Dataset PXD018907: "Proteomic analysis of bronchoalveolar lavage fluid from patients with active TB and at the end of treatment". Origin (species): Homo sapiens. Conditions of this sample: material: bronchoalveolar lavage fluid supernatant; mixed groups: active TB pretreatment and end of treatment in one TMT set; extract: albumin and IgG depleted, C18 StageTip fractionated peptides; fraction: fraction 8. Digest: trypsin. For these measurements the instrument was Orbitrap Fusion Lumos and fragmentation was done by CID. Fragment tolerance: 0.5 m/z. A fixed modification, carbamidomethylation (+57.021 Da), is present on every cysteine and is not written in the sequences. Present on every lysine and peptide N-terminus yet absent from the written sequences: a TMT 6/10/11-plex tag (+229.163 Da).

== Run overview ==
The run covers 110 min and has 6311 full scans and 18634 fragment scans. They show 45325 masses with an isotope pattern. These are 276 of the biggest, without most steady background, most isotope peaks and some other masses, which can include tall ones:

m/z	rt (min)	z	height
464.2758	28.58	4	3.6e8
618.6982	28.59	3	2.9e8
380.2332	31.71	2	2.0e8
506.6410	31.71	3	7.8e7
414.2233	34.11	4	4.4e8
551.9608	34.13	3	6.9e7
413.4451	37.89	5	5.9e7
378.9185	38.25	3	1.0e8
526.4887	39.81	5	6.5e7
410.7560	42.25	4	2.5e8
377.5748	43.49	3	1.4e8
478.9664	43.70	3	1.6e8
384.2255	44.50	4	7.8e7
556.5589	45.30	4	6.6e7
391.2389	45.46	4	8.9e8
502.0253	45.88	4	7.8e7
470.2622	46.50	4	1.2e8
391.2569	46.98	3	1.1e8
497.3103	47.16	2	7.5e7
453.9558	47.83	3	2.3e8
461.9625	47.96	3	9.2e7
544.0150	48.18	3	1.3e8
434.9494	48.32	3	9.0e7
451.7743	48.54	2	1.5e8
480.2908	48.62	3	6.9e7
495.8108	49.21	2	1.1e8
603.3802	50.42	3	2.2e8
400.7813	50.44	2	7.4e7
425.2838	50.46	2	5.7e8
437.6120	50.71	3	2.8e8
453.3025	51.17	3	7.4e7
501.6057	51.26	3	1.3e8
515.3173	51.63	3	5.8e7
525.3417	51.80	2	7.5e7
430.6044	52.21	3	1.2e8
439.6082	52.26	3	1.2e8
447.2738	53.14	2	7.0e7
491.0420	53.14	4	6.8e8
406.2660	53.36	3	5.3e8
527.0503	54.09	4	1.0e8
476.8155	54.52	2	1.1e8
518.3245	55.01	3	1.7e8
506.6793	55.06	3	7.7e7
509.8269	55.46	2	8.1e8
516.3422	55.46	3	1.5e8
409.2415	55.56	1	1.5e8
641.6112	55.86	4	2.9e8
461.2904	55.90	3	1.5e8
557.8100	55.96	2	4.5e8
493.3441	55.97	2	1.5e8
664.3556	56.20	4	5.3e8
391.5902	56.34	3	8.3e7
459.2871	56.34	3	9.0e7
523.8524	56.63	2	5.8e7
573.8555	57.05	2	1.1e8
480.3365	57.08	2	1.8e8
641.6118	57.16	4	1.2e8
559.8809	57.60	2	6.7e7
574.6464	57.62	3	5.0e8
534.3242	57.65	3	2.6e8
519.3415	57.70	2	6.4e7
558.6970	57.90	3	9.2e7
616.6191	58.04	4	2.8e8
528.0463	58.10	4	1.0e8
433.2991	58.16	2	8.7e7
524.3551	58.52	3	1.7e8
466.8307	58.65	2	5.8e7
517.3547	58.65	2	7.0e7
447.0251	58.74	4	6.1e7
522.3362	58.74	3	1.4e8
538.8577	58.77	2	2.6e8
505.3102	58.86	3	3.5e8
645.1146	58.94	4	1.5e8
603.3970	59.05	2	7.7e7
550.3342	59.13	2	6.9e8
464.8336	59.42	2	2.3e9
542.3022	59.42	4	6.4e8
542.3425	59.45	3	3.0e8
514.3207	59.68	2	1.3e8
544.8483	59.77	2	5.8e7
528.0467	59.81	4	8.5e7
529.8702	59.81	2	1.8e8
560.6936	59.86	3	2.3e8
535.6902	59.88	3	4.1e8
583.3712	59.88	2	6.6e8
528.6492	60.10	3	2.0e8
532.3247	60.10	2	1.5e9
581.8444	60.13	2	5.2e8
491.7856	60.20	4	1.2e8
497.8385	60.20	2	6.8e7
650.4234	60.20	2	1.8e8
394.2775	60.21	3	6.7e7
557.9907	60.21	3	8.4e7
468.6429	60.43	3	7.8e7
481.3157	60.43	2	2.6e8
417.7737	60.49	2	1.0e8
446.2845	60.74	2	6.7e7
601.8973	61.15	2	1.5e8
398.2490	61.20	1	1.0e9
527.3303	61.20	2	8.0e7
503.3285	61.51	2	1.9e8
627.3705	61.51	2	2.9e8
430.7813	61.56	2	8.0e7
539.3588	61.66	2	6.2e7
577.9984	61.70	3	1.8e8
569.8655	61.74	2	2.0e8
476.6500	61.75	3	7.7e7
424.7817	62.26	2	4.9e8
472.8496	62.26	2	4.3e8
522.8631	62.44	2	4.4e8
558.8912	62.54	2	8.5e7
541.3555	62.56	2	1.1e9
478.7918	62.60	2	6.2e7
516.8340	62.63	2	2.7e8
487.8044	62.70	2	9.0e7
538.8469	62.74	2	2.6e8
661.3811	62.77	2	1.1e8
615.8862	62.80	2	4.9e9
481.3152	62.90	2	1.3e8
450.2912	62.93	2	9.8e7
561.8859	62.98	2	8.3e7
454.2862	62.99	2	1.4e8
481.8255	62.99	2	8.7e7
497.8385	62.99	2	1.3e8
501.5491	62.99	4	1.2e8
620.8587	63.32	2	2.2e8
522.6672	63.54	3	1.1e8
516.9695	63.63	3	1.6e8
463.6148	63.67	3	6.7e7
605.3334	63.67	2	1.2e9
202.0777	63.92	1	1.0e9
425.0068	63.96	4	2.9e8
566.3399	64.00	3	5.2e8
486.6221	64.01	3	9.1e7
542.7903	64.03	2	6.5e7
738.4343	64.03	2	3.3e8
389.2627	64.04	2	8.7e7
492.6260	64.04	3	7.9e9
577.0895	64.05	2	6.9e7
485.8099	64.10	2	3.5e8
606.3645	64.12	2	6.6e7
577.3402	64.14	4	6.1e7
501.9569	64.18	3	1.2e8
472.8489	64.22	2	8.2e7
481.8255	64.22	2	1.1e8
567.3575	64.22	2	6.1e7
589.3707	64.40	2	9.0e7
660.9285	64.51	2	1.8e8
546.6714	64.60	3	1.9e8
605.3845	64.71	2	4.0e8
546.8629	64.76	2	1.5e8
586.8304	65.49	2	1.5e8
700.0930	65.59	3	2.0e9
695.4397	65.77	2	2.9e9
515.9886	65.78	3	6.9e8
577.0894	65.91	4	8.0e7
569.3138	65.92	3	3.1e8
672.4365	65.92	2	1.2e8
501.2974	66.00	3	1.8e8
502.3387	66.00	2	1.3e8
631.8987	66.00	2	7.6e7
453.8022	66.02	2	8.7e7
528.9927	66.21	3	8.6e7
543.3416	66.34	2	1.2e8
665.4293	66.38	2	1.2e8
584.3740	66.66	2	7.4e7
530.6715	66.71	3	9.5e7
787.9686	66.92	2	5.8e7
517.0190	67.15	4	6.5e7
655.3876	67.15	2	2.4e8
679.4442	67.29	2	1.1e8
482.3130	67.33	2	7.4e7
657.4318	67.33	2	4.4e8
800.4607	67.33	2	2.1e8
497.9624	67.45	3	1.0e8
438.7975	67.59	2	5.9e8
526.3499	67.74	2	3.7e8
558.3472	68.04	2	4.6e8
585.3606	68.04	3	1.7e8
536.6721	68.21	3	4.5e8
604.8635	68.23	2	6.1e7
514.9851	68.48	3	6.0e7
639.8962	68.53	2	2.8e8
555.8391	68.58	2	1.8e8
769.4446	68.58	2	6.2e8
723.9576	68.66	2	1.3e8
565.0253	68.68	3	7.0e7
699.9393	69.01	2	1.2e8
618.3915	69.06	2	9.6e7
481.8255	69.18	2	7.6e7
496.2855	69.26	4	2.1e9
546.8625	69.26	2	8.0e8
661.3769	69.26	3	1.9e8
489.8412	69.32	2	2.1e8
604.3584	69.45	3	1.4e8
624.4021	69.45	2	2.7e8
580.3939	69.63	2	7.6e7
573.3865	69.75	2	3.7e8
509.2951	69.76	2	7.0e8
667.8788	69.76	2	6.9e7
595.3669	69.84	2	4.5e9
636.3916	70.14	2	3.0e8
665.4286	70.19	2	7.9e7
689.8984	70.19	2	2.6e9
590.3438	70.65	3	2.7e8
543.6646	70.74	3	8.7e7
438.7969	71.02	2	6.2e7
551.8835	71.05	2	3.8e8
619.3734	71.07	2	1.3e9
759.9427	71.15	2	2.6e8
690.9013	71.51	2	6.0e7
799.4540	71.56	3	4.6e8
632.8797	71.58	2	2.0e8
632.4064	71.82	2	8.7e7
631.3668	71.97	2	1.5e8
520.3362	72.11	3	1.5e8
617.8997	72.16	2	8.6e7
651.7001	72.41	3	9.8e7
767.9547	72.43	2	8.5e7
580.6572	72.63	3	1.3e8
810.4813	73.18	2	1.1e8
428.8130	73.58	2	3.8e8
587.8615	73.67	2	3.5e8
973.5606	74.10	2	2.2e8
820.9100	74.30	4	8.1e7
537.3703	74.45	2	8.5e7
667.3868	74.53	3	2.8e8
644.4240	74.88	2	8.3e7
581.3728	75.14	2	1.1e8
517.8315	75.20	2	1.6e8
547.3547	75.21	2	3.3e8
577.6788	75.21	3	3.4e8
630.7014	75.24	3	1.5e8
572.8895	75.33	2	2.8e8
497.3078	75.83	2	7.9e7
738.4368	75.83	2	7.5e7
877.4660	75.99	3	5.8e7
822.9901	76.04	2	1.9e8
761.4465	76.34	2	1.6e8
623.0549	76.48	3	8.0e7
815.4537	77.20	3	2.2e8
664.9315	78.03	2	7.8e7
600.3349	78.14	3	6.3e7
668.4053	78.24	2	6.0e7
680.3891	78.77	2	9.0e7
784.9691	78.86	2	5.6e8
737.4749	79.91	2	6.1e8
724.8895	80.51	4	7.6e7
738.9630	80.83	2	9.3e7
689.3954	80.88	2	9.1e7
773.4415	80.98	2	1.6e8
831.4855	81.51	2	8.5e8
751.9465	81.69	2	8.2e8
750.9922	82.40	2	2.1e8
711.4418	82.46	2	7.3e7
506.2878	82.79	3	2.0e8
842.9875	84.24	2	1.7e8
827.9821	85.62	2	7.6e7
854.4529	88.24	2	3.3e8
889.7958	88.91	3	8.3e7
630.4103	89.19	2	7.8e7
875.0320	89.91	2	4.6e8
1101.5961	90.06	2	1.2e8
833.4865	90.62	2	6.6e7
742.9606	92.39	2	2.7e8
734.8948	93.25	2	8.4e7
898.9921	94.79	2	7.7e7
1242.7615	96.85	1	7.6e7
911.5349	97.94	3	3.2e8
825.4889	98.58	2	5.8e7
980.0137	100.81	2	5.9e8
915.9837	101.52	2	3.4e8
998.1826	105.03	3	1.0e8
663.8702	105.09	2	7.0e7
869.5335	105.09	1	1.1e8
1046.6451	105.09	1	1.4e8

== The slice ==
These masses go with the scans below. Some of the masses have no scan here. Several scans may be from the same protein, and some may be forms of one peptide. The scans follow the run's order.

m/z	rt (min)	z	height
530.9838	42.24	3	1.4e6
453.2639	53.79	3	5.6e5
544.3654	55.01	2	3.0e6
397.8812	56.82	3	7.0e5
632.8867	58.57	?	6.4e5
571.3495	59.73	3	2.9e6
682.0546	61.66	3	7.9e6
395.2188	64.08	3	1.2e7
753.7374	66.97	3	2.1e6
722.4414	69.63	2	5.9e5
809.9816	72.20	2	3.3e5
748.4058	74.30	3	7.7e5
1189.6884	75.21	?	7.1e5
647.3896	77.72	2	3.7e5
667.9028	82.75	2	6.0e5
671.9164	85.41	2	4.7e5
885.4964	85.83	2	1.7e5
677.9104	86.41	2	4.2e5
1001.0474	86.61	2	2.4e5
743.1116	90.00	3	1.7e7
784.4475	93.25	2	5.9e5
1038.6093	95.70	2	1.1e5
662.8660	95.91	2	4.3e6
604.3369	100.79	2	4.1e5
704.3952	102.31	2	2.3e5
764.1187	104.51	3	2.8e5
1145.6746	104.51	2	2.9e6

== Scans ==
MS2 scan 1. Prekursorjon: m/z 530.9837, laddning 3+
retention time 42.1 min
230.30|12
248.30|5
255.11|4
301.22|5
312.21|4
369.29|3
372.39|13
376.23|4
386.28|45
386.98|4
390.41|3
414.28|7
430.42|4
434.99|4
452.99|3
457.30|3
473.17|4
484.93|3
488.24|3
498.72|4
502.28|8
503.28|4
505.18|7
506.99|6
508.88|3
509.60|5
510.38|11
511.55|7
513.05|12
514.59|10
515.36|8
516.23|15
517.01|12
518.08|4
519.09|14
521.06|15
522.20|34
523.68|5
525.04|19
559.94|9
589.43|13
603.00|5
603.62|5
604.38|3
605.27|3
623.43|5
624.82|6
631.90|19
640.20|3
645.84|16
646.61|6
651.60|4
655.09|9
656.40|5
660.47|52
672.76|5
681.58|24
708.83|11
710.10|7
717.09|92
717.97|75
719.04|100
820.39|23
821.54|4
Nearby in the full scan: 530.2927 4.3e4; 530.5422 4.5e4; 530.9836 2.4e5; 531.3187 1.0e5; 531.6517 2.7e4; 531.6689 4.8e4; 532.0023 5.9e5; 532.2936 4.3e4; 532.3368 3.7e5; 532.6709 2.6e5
What each peak is:
y5: 473.17
y8: 820.39
y9²⁺: 589.43
y10²⁺: 645.84
b1: 301.22
b2: 414.28
b5²⁺: 516.23
b6²⁺: 559.94
b8²⁺: 631.90
b9²⁺: 660.47
b10²⁺: 708.83
y4 or a2: 386.28
precursor-H2O³⁺: 525.04
y8 M+1: 821.54
Assignment: ALKPYSSGGPR 0.99

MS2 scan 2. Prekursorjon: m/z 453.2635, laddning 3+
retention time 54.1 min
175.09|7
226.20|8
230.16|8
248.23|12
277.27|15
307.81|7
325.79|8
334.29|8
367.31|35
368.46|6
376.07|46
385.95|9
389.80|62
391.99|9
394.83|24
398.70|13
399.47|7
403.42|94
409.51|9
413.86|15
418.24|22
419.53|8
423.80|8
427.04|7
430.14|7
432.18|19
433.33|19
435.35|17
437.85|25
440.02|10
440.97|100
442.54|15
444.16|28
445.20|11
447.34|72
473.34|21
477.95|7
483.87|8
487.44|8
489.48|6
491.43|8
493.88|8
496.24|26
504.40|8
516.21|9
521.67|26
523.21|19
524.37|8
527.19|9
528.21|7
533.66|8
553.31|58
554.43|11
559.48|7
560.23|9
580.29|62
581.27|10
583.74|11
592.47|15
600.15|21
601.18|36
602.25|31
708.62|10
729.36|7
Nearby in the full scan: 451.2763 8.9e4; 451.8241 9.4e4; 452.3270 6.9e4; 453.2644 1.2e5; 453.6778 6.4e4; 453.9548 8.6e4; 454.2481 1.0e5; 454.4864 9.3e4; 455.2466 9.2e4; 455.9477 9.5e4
What each peak is:
y1: 376.07
y2: 523.21
y3: 580.29
y5²⁺: 403.42
y6²⁺: 496.24
b1: 367.31
b2: 553.31
b2²⁺: 277.27
b3²⁺: 325.79
b4²⁺: 389.80
b5²⁺: 418.24
precursor-H2O³⁺: 447.34
b1 M+1: 368.46
y2 M+1: 524.37
b2 M+1: 554.43
y3 M+1: 581.27
Assignment: HWPQGFK 0.99

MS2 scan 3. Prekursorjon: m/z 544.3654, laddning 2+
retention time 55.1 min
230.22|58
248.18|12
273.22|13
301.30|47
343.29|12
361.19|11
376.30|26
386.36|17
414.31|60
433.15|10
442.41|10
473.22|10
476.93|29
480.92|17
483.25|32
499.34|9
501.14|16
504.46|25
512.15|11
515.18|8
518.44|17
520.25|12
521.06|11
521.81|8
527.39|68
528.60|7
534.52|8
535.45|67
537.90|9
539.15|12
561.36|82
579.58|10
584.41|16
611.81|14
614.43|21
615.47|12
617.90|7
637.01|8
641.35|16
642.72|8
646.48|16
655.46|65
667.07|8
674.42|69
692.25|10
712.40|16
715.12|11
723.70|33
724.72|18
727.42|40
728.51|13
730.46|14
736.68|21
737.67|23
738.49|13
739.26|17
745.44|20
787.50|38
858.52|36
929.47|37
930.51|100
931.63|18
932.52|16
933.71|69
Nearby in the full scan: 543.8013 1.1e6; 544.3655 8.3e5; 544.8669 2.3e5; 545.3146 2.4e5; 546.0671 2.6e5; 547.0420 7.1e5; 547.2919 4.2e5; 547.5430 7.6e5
What each peak is:
y1: 376.30
y3: 504.46
y4: 561.36
y5: 674.42
y6: 787.50
b1: 301.30
b2: 414.31
b3: 527.39
b4: 584.41
b5: 641.35
b6: 712.40
a1: 273.22
a2: 386.36
a3: 499.34
precursor-H2O²⁺: 535.45
Assignment: AILGGAK 0.99

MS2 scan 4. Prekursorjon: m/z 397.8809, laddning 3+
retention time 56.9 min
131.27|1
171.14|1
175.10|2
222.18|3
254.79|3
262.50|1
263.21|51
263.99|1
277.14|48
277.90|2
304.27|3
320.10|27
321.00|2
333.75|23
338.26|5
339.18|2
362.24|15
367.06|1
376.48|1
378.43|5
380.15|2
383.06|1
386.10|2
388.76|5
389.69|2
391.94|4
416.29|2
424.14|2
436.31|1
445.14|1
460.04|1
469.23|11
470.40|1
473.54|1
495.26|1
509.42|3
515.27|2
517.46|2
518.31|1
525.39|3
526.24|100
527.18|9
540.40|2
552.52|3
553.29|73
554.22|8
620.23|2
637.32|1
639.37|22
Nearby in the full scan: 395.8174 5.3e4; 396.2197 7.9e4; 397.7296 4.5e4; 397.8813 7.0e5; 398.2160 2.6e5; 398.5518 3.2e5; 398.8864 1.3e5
What each peak is:
y2: 338.26
y3: 469.23
y4: 526.24
y5: 639.37
y6²⁺: 388.76
b1: 416.29
b2: 553.29
b2²⁺: 277.14
b3²⁺: 333.75
b4²⁺: 362.24
b6²⁺: 509.42
a2: 525.39
y5²⁺ or y2-H2O: 320.10
precursor-H2O³⁺: 391.94
y3 M+1: 470.40
y4 M+1: 527.18
b2 M+1: 554.22
Assignment: WHLGMYR 0.99

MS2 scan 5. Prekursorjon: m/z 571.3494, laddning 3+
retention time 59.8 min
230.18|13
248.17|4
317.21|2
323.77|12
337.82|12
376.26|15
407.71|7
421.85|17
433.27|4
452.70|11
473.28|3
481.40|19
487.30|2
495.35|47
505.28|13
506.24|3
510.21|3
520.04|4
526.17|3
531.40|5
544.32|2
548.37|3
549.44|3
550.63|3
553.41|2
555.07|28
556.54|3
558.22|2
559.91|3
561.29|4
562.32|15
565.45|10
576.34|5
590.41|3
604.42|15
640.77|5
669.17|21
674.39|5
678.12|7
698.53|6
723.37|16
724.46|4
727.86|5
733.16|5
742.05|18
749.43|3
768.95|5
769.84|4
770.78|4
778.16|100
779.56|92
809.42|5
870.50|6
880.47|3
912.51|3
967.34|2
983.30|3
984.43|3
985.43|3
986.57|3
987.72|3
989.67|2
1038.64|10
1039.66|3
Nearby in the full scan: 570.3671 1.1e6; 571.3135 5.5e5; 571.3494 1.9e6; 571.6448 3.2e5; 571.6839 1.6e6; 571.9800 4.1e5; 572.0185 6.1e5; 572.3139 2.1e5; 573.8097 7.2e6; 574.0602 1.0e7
What each peak is:
y1: 376.26
y2: 505.28
y3: 576.34
y4: 723.37
y5: 870.50
y7: 1038.64
y8²⁺: 698.53
b1: 317.21
b2: 674.39
b2²⁺: 337.82
b4²⁺: 421.85
b5: 989.67
b5²⁺: 495.35
b7²⁺: 604.42
b8²⁺: 669.17
y2-H2O: 487.30
precursor-H2O³⁺: 565.45
y2 M+1: 506.24
y4 M+1: 724.46
y7 M+1: 1039.66
Assignment: SKPAFFAEK 0.99

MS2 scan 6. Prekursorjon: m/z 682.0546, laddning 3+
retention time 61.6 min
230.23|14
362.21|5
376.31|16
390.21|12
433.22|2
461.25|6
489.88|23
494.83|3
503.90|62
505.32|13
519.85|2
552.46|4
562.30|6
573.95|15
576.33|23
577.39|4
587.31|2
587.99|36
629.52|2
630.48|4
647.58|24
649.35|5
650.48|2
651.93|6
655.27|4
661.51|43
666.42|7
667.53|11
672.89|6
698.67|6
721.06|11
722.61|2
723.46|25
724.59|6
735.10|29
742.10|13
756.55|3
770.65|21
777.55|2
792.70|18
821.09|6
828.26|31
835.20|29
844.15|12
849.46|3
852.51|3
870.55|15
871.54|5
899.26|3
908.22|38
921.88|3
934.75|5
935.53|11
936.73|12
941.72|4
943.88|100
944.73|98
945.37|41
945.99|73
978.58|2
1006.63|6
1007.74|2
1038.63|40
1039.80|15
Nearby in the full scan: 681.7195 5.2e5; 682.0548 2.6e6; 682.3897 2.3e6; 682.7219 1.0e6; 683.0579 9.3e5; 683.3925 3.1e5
Against scan 5, this peptide measures about 332.12 Da heavier. The peaks in common include scan 5's y1, y2, y3, y4, y5, y7 and y8²⁺. Moved by the same mass, divided by the ion's charge: scan 5's b1 to 649.35 (b4 here), b2 to 1006.63 (b5 here), b2²⁺ to 503.90 (b5²⁺ here), b4²⁺ to 587.99 (b7²⁺ here), b5²⁺ to 661.51 (b8²⁺ here).
What each peak is:
y1: 376.31
y2: 505.32
y3: 576.33
y4: 723.46
y5: 870.55
y7: 1038.63
y7²⁺: 519.85
y8²⁺: 698.67
y9²⁺: 742.10
y10²⁺: 792.70
y11²⁺: 828.26
b1: 390.21
b2: 461.25
b3: 562.30
b4: 649.35
b5: 1006.63
b5²⁺: 503.90
b7²⁺: 587.99
b8²⁺: 661.51
b9²⁺: 735.10
b10²⁺: 770.65
b11²⁺: 835.20
y5-H2O: 852.51
a2: 433.22
y3 M+1: 577.39
b4 M+1: 650.48
y4 M+1: 724.59
y5 M+1: 871.54
b5 M+1: 1007.74
y7 M+1: 1039.80
Assignment: CATSKPAFFAEK 0.99

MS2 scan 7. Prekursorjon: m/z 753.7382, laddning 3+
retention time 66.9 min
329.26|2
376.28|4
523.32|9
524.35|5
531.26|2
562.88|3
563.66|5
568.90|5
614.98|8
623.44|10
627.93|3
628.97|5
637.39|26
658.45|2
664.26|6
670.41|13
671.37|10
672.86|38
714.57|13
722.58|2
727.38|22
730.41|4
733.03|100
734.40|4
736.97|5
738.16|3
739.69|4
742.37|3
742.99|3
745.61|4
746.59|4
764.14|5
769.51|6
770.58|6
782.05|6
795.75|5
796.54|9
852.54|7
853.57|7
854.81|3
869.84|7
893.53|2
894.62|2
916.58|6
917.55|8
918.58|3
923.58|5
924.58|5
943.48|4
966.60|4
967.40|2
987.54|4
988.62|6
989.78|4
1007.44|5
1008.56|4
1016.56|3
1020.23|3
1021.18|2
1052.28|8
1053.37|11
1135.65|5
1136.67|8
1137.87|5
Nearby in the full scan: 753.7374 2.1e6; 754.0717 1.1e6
What each peak is:
y1: 376.28
y2: 523.32
y3: 670.41
y4: 769.51
y6: 987.54
y7²⁺: 562.88
b1: 329.26
b5: 730.41
b6: 893.53
b7: 1007.44
b8: 1135.65
b7 M+1: 1008.56
Assignment: VVSTNYNQHAM(+15.99)VFFK 0.90

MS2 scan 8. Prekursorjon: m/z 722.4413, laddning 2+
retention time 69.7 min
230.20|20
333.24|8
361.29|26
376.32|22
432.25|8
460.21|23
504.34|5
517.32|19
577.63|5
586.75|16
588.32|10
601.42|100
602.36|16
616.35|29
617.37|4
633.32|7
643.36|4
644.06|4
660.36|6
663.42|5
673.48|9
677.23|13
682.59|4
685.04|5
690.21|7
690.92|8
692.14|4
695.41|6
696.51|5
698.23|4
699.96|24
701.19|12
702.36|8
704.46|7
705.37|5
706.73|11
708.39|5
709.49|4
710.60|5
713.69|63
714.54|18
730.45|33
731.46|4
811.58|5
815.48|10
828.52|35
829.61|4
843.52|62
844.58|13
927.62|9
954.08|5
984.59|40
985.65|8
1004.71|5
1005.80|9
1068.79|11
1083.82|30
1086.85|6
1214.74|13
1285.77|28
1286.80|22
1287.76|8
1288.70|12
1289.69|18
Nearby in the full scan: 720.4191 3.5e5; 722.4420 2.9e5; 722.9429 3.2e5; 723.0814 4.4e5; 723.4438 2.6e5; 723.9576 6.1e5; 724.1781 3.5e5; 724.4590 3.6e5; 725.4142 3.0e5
What each peak is:
y1: 376.32
y2: 504.34
y3: 601.42
y4: 714.54
y5: 828.52
y6: 927.62
y7: 984.59
y8: 1083.82
b1: 361.29
b2: 460.21
b3: 517.32
b4: 616.35
b5: 730.45
b6: 843.52
y5-NH3: 811.58
a1: 333.24
a2: 432.25
a6: 815.48
precursor-H2O²⁺: 713.69
y3 M+1: 602.36
b4 M+1: 617.37
b5 M+1: 731.46
y5 M+1: 829.61
b6 M+1: 844.58
y7 M+1: 985.65
Assignment: MVGVNLPQK 0.99

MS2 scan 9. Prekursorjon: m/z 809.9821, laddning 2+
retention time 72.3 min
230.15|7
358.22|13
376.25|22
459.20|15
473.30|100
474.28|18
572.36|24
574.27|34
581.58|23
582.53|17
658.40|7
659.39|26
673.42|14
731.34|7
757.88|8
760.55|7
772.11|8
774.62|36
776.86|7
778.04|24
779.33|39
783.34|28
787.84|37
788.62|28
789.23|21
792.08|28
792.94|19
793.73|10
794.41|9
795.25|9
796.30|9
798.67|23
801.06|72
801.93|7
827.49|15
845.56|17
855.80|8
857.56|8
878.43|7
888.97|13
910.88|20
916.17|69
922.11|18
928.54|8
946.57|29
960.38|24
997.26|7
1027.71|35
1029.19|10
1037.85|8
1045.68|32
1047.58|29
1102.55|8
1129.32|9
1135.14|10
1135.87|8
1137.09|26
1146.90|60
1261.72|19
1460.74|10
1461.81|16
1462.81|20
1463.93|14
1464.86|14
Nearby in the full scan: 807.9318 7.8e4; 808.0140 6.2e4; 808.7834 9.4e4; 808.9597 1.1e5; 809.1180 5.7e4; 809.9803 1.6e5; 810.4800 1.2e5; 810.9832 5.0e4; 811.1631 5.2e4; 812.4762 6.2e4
What each peak is:
y1: 376.25
y2: 473.30
y3: 574.27
y4: 673.42
y5: 774.62
y6: 960.38
y7: 1047.58
y9: 1261.72
b1: 358.22
b2: 459.20
b3: 572.36
b4: 659.39
b5: 845.56
b6: 946.57
b7: 1045.68
b8: 1146.90
b5-H2O: 827.49
b6-H2O: 928.54
b7-H2O: 1027.71
precursor-H2O²⁺: 801.06
y2 M+1: 474.28
Assignment: QTLSWTVTPK 0.99

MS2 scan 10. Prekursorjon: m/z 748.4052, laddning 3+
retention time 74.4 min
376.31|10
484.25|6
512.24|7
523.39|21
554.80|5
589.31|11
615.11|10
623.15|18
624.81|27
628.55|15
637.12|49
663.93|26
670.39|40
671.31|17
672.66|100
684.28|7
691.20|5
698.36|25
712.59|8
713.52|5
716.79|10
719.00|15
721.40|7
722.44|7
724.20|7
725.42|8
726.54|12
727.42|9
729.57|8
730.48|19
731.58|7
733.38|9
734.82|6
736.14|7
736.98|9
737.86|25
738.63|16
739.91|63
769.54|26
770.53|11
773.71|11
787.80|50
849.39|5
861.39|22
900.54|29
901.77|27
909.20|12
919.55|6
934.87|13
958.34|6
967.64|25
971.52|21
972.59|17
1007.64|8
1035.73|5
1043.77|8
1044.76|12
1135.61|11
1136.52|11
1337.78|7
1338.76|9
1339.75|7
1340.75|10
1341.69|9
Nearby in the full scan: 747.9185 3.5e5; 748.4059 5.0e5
Against scan 7, the neutral mass is about 16.00 Da lighter. Recurring here: scan 7's b5, b7, b8, y1, y2, y3 and y4. Moved by the same mass, divided by the ion's charge: scan 7's y6 to 971.52, y7²⁺ to 554.80.
What each peak is:
y1: 376.31
y2: 523.39
y3: 670.39
y4: 769.54
y5: 900.54
y6: 971.52
y7²⁺: 554.80
b5: 730.48
b7: 1007.64
b8: 1135.61
b9²⁺: 637.12
b10²⁺: 672.66
b11²⁺: 737.86
b12²⁺: 787.80
b13²⁺: 861.39
b14²⁺: 934.87
b5-H2O: 712.59
y3 M+1: 671.31
b5 M+1: 731.58
y4 M+1: 770.53
Assignment: VVSTNYNQHAMVFFK 0.99

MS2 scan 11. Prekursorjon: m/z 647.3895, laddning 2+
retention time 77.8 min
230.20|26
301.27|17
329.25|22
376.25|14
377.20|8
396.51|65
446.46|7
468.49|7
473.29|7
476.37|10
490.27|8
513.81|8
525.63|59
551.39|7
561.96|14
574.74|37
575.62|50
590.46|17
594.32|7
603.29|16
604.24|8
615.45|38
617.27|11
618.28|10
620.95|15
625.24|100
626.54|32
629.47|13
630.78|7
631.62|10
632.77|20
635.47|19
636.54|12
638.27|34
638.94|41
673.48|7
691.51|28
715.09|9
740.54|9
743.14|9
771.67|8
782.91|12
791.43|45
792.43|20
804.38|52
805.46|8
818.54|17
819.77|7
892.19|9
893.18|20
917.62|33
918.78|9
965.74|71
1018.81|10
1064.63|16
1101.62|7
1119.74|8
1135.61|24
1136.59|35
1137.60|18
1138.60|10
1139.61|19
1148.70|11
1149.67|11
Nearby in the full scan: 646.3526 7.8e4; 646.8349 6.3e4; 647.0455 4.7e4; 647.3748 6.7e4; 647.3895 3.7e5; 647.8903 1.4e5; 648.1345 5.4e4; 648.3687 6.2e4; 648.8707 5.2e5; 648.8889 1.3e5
What each peak is:
y4: 490.27
y5: 603.29
y7: 818.54
y8: 965.74
b1: 329.25
b2: 476.37
b3: 590.46
b4: 691.51
b5: 804.38
b6: 917.62
b7: 1018.81
b8: 1119.74
y4-NH3: 473.29
b4-H2O: 673.48
b8-H2O: 1101.62
a1: 301.27
precursor-H2O²⁺: 638.27
y5 M+1: 604.24
b5 M+1: 805.46
b6 M+1: 918.78
Assignment: VFNTILTTR 0.99

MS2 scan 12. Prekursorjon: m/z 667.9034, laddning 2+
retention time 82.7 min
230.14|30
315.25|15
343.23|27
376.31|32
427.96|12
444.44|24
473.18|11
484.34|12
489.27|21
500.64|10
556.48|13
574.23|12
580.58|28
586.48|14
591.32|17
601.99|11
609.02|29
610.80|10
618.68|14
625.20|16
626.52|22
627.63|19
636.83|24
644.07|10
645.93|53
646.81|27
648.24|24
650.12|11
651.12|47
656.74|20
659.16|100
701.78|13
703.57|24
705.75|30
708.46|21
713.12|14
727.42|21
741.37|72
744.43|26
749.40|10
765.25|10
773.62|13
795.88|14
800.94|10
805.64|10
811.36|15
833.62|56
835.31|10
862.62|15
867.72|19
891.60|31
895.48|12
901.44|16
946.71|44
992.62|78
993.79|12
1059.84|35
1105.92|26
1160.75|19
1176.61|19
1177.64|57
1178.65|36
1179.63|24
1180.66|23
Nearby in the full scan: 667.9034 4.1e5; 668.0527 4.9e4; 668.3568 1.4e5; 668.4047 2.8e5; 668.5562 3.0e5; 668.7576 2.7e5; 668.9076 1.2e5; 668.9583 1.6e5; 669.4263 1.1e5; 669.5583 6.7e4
What each peak is:
y6: 744.43
y7: 891.60
y8: 992.62
b1: 343.23
b2: 444.44
b3: 591.32
b4: 705.75
b5: 833.62
b6: 946.71
b7: 1059.84
b8: 1160.75
a1: 315.25
precursor-H2O²⁺: 659.16
y8 M+1: 993.79
Assignment: LTFNQLLTR 0.99

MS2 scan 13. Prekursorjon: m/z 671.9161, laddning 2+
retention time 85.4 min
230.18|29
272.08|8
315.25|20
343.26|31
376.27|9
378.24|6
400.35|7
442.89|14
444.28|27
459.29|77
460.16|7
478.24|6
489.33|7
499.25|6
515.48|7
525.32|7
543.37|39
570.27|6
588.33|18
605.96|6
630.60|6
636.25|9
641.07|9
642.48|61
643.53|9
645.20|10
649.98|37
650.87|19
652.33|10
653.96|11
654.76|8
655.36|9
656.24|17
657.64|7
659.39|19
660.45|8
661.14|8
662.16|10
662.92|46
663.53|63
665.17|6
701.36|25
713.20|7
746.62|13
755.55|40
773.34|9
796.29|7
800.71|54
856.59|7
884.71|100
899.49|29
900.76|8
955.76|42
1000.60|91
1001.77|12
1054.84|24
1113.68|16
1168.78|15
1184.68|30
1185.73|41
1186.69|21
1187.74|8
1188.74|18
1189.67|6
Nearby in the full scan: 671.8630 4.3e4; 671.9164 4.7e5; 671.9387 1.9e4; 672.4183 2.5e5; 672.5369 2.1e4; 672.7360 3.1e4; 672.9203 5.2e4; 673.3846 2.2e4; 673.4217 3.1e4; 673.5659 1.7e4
What each peak is:
y4: 459.29
y5: 588.33
y6: 701.36
y8: 899.49
y9: 1000.60
b1: 343.26
b2: 444.28
b3: 543.37
b4: 642.48
b5: 755.55
b6: 884.71
b7: 955.76
b9: 1168.78
y2-NH3: 272.08
y5-H2O: 570.27
b3-H2O: 525.32
a1: 315.25
a3: 515.48
a6: 856.59
precursor-H2O²⁺: 662.92
y4 M+1: 460.16
b4 M+1: 643.53
y9 M+1: 1001.77
Assignment: LTVVLEAVNR 0.99

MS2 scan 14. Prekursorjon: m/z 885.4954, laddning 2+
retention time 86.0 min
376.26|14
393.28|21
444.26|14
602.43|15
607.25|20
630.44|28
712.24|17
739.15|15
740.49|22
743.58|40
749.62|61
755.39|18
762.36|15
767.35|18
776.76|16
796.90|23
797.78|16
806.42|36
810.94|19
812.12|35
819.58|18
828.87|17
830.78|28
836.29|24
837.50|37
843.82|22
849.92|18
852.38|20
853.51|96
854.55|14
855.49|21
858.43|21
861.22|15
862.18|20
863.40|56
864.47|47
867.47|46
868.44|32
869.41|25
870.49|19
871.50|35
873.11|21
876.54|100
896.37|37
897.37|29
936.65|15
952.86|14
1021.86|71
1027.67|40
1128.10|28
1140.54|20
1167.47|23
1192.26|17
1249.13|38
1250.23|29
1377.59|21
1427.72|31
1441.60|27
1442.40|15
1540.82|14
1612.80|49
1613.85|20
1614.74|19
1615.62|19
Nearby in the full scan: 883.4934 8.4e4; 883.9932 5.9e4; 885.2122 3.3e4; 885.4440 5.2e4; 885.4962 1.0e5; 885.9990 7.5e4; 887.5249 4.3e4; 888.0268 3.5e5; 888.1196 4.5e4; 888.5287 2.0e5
What each peak is:
y1: 376.26
y5: 749.62
y7: 1027.67
y8: 1140.54
y10: 1427.72
b2: 444.26
b3: 630.44
b4: 743.58
b6: 1021.86
a3: 602.43
precursor-H2O²⁺: 876.54
Assignment: ITWLYDNTTGK 0.99

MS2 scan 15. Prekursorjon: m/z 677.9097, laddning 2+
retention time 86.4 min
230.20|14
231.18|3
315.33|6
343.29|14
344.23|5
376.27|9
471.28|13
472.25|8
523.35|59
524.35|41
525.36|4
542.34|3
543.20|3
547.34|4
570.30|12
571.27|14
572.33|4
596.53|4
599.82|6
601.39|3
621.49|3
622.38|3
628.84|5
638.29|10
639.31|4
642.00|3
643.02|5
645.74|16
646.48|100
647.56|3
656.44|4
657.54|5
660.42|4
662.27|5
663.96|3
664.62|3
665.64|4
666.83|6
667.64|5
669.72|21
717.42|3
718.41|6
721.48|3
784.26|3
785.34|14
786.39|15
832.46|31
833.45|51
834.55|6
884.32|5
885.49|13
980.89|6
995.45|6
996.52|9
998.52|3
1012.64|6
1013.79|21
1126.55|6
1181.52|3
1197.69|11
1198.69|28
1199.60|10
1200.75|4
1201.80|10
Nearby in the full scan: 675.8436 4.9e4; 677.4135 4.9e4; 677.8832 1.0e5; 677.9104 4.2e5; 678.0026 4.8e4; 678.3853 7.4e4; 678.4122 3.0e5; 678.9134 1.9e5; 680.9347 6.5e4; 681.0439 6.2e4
What each peak is:
y1: 376.27
y2: 523.35
y3: 638.29
y4: 785.34
y6: 1012.64
b1: 343.29
b2: 471.28
b3: 570.30
b4: 717.42
b5: 832.46
y6-NH3: 995.45
a1: 315.33
a3: 542.34
precursor-NH3²⁺: 669.72
y3 M+1: 639.31
Assignment: IQVFDFK 0.99

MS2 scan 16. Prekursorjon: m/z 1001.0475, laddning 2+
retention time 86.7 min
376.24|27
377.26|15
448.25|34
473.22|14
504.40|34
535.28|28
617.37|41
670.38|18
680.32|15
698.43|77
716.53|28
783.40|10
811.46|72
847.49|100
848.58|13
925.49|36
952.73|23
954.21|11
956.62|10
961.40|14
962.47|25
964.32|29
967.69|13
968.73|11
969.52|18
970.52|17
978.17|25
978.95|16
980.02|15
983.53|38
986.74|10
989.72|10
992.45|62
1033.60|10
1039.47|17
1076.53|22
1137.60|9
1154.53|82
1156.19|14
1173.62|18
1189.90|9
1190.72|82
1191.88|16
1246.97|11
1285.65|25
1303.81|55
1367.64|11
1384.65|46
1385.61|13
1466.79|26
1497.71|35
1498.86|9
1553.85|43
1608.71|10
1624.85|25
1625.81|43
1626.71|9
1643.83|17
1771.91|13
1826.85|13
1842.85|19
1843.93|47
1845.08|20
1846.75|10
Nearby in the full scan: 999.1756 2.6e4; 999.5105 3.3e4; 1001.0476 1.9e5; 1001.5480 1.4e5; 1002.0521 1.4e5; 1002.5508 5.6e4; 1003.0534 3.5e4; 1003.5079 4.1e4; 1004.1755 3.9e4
What each peak is:
y1: 376.24
y2: 504.40
y3: 617.37
y4: 716.53
y5: 847.49
y6: 962.47
y7: 1076.53
y8: 1190.72
y9: 1303.81
y10: 1466.79
y11: 1553.85
y12: 1624.85
b1: 377.26
b2: 448.25
b3: 535.28
b5: 811.46
b6: 925.49
b7: 1039.47
b8: 1154.53
b9: 1285.65
b10: 1384.65
b11: 1497.71
b12: 1625.81
y8-NH3: 1173.62
b4-H2O: 680.32
b8-NH3: 1137.60
b10-NH3: 1367.64
b12-NH3: 1608.71
a4: 670.38
a5: 783.40
b4 or y4-H2O: 698.43
precursor-H2O²⁺: 992.45
y5 M+1: 848.58
y8 M+1: 1191.88
b10 M+1: 1385.61
b11 M+1: 1498.86
b12 M+1: 1626.71
Assignment: FASYINNDMVLQK 0.99

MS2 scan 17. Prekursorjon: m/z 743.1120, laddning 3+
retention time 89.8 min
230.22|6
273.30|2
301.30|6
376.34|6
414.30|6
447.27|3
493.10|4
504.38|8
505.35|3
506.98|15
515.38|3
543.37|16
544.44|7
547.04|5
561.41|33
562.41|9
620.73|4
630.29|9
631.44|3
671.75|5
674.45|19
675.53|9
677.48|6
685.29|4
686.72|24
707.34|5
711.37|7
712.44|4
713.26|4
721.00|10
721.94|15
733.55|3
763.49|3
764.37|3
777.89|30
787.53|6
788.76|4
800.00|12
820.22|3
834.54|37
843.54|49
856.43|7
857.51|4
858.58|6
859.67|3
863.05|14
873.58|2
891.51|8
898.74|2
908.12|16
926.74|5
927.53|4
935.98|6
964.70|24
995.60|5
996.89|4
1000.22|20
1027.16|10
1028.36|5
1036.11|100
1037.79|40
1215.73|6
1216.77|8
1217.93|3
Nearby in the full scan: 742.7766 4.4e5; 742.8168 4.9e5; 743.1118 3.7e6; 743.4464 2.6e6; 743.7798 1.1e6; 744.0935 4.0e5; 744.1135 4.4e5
Against scan 3, the neutral mass is about 1139.60 Da heavier. Shared peaks include scan 3's b1, b2, y1, y3, y4, y5 and y6.
What each peak is:
y1: 376.34
y2: 447.27
y3: 504.38
y4: 561.41
y5: 674.45
y6: 787.53
y7: 858.58
y10: 1215.73
y11²⁺: 686.72
b1: 301.30
b2: 414.30
b3: 543.37
b4: 630.29
b6: 856.43
b7²⁺: 506.98
b11²⁺: 721.00
b12²⁺: 777.89
b15²⁺: 891.51
b16²⁺: 926.74
b7-NH3: 995.60
a1: 273.30
a3: 515.38
y3 M+1: 505.35
y4 M+1: 562.41
b4 M+1: 631.44
y5 M+1: 675.53
b6 M+1: 857.51
y7 M+1: 859.67
Assignment: ALESPERPFLAILGGAK 0.99

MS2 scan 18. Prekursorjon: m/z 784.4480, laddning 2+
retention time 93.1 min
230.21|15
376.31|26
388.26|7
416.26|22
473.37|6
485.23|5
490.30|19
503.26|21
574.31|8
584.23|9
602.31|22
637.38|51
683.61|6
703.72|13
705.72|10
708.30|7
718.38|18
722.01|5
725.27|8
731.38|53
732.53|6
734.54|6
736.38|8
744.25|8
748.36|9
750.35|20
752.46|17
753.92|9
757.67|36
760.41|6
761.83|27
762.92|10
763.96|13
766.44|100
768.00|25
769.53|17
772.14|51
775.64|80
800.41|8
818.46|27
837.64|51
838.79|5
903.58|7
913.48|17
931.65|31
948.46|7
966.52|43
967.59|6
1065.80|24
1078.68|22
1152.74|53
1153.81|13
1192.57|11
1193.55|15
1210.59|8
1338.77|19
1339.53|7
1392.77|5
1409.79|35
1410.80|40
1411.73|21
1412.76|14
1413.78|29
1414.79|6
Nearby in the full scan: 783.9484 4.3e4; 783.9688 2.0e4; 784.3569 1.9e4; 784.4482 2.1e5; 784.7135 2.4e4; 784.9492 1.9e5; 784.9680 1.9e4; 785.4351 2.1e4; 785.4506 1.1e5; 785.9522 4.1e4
What each peak is:
y1: 376.31
y2: 490.30
y3: 637.38
y4: 750.35
y5: 837.64
y6: 966.52
y7: 1065.80
y8: 1152.74
b1: 416.26
b2: 503.26
b3: 602.31
b4: 731.38
b5: 818.46
b6: 931.65
b7: 1078.68
b8: 1192.57
y2-NH3: 473.37
y6-H2O: 948.46
b2-H2O: 485.23
b3-H2O: 584.23
b5-H2O: 800.41
b6-H2O: 913.48
a1: 388.26
a3: 574.31
a6: 903.58
precursor-H2O²⁺: 775.64
y5 M+1: 838.79
y6 M+1: 967.59
y8 M+1: 1153.81
Assignment: WSVESIFNK 0.99

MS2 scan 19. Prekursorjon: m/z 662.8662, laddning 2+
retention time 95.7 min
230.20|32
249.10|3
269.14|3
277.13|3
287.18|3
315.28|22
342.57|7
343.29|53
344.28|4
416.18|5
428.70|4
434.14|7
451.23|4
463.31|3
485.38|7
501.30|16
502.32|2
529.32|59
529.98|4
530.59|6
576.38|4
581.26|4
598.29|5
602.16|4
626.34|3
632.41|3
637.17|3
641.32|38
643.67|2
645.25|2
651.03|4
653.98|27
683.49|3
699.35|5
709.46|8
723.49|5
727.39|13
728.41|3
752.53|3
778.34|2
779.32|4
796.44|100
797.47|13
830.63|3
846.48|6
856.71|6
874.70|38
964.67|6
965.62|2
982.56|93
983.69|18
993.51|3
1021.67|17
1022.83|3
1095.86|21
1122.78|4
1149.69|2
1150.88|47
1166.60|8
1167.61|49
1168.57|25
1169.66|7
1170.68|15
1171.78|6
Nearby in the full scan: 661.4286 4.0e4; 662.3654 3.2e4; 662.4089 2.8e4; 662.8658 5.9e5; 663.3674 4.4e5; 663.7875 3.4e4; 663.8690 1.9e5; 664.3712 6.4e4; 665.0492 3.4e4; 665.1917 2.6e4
What each peak is:
y3: 451.23
y5: 699.35
y6: 796.44
y7: 982.56
b1: 343.29
b2: 529.32
b3: 626.34
b4: 727.39
b5: 874.70
b6: 1021.67
b7: 1150.88
y2-NH3: 287.18
y4-NH3: 581.26
y7-H2O: 964.67
b4-H2O: 709.46
a1: 315.28
a2: 501.30
precursor-H2O²⁺: 653.98
b4 M+1: 728.41
y6 M+1: 797.47
y7 M+1: 983.69
b6 M+1: 1022.83
Assignment: LWPTFFER 0.99

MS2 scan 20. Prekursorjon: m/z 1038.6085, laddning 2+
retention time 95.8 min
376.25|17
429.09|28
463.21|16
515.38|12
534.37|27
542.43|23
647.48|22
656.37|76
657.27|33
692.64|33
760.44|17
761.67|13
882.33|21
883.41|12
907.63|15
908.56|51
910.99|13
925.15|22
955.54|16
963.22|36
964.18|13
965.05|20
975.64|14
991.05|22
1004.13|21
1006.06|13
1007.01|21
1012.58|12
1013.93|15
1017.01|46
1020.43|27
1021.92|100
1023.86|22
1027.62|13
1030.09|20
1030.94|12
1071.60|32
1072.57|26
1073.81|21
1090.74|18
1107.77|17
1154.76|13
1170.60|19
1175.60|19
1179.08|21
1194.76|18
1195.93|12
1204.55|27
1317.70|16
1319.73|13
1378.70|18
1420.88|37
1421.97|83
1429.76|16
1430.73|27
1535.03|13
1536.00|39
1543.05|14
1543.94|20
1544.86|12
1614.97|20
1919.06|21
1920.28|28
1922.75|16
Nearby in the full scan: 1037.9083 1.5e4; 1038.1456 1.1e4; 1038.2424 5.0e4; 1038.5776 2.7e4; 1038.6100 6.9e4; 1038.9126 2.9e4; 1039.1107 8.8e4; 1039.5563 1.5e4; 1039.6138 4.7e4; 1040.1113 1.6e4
What each peak is:
y1: 376.25
y2: 463.21
y3: 534.37
y4: 647.48
y5: 760.44
y6: 907.63
y8: 1107.77
y9: 1194.76
y11: 1420.88
y12: 1535.03
b2: 429.09
b3: 542.43
b4: 656.37
b6: 882.33
b11: 1429.76
b12: 1543.05
y8-NH3: 1090.74
b4 M+1: 657.27
b6 M+1: 883.41
y9 M+1: 1195.93
Assignment: AQLNPESSLFIIASK 0.99

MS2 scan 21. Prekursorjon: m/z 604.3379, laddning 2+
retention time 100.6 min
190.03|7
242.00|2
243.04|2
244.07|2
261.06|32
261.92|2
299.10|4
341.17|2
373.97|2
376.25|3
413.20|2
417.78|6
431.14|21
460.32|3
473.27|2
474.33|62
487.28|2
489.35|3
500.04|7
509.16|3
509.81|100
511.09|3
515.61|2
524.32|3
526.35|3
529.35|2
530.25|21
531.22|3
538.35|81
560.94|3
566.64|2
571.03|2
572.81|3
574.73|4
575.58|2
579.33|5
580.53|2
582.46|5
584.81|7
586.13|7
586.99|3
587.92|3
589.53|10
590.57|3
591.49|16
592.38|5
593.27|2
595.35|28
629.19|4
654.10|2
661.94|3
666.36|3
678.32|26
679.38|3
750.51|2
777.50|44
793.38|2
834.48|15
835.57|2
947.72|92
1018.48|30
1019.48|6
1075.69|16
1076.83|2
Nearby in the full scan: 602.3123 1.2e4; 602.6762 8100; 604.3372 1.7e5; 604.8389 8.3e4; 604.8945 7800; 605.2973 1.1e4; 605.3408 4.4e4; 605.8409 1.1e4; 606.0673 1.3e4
What each peak is:
y2: 190.03
y3: 261.06
y5: 431.14
y6: 530.25
b2: 579.33
b3: 678.32
b4: 777.50
b5: 834.48
b7: 1018.48
b8: 1075.69
y3-H2O: 243.04
y3-NH3: 244.07
y5-H2O: 413.20
precursor-H2O²⁺: 595.35
y6 M+1: 531.22
b3 M+1: 679.38
b5 M+1: 835.57
b7 M+1: 1019.48
b8 M+1: 1076.83
Assignment: WYVVGLAGN 0.99

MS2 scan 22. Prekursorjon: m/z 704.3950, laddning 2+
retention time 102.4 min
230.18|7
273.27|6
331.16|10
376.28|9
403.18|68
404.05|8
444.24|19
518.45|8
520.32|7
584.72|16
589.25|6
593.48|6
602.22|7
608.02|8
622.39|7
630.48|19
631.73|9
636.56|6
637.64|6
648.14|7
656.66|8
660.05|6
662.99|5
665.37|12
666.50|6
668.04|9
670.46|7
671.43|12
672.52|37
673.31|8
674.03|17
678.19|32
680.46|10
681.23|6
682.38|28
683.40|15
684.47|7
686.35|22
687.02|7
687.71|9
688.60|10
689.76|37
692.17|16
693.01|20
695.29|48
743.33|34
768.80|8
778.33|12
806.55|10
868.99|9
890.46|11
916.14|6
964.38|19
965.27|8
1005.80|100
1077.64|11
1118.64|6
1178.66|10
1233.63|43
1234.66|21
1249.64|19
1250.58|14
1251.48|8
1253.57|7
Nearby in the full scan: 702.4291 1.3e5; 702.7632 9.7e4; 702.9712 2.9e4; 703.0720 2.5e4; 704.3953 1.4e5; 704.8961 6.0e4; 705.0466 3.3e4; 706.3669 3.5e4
What each peak is:
y3: 403.18
y5: 665.37
y6: 778.33
y7: 964.38
y8: 1077.64
b1: 331.16
b2: 444.24
b4: 743.33
b5: 890.46
b7: 1118.64
b8: 1233.63
a3: 602.22
precursor-H2O²⁺: 695.29
y3 M+1: 404.05
y5 M+1: 666.50
y7 M+1: 965.27
b8 M+1: 1234.66
Assignment: TLWLFDIDR 0.99

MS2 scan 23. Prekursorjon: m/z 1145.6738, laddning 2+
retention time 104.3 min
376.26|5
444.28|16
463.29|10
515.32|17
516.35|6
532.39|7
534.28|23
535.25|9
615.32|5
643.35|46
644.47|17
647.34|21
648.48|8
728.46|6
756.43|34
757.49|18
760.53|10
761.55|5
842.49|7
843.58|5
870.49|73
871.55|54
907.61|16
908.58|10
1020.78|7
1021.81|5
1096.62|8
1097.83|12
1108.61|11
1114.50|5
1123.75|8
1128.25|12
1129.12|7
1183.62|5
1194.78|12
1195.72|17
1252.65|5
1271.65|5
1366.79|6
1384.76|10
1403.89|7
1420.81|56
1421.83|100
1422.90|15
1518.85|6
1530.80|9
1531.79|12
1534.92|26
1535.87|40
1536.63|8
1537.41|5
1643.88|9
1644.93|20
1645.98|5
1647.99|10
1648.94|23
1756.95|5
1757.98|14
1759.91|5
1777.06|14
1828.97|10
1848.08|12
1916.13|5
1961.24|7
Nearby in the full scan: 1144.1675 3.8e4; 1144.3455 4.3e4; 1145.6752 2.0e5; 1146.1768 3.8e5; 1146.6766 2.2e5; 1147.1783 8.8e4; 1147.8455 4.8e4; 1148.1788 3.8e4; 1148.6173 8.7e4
Relative to scan 20, the neutral mass is about 214.13 Da heavier. Recurring here: that scan's y2, y3, y4, y5, y6, y9, y11 and y12. Shifted by that mass: that scan's b2 to 643.35 (b4 here), b3 to 756.43 (b5 here), b4 to 870.49 (b6 here), b6 to 1096.62 (b8 here), b11 to 1643.88 (b13 here).
What each peak is:
y1: 376.26
y2: 463.29
y3: 534.28
y4: 647.34
y5: 760.53
y6: 907.61
y7: 1020.78
y9: 1194.78
y11: 1420.81
y12: 1534.92
y13: 1647.99
b2: 444.28
b3: 515.32
b4: 643.35
b5: 756.43
b6: 870.49
b8: 1096.62
b9: 1183.62
b12: 1530.80
b13: 1643.88
b14: 1756.95
y11-NH3: 1403.89
y14-H2O: 1757.98
y15-H2O: 1828.97
b10-H2O: 1252.65
b11-NH3: 1366.79
a4: 615.32
a5: 728.46
a6: 842.49
y3 M+1: 535.25
b4 M+1: 644.47
y4 M+1: 648.48
b5 M+1: 757.49
y5 M+1: 761.55
y6 M+1: 908.58
y7 M+1: 1021.81
Assignment: TLAQLNPESSLFIIASK 0.99

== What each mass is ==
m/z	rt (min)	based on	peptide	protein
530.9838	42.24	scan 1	ALKPYSSGGPR	GPI
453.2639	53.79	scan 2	HWPQGFK	AKR1B10 (or a close relative)
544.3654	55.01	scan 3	AILGGAK	PGK1 (or a close relative)
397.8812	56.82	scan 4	WHLGMYR	ARSB
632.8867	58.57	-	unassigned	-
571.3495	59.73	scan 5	SKPAFFAEK	ANXA1
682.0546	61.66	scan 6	CATSKPAFFAEK	ANXA1
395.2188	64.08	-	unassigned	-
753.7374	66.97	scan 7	VVSTNYNQHAM(+15.99)VFFK	LCN2
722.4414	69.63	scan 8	MVGVNLPQK	PGK1
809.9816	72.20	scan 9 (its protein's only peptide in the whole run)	QTLSWTVTPK	PZP (rests on one peptide)
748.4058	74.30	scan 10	VVSTNYNQHAMVFFK	LCN2
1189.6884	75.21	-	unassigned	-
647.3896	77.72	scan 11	VFNTILTTR	ANXA1
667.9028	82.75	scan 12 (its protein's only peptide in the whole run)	LTFNQLLTR	TMC5 (rests on one peptide)
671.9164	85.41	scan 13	LTVVLEAVNR	PARVG
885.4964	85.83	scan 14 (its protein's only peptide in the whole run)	ITWLYDNTTGK	TGM3 (rests on one peptide)
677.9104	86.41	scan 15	IQVFDFK	AKR1B10 (or a close relative)
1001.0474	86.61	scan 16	FASYINNDMVLQK	SIAE
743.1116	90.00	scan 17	ALESPERPFLAILGGAK	PGK1
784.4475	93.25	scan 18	WSVESIFNK	PARVG
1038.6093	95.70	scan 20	AQLNPESSLFIIASK	GPI
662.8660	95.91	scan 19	LWPTFFER	AKR1B10
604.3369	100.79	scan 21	WYVVGLAGN	LCN2
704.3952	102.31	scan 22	TLWLFDIDR	ARSB
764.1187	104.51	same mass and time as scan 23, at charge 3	TLAQLNPESSLFIIASK	GPI
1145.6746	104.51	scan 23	TLAQLNPESSLFIIASK	GPI

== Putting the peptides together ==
- Scans 1, 20 and 23: 3 peptides of Glucose-6-phosphate isomerase (GPI, P06744). These scans cover residues 170-180 and 195-211 of its 558 residues.
- Scans 2, 15 and 19: 3 peptides of Aldo-keto reductase family 1 member B10 (AKR1B10, O60218). These scans cover residues 79-86, 111-117 and 274-280 of its 316 residues. 2 of the peptides could also come from a close relative.
- Scans 3, 8 and 17: 3 peptides of Phosphoglycerate kinase 1 (PGK1, P00558). These scans cover residues 176-184 and 200-216 of its 417 residues. 1 of the peptides could also come from a close relative.
- Scans 4 and 22: 2 peptides of Arylsulfatase B (ARSB, P15848). These scans cover residues 146-152 and 471-479 of its 533 residues.
- Scans 5, 6 and 11: 3 peptides of Annexin A1 (ANXA1, P04083). These scans cover residues 220-228 and 270-281 of its 346 residues.
- Scans 7, 10 and 21: 2 peptides of Neutrophil gelatinase-associated lipocalin (LCN2, P80188). These scans cover residues 51-59 and 130-144 of its 198 residues.
- Scans 13 and 18: 2 peptides of Gamma-parvin (PARVG, Q9HBI0). These scans cover residues 106-115 and 126-134 of its 331 residues.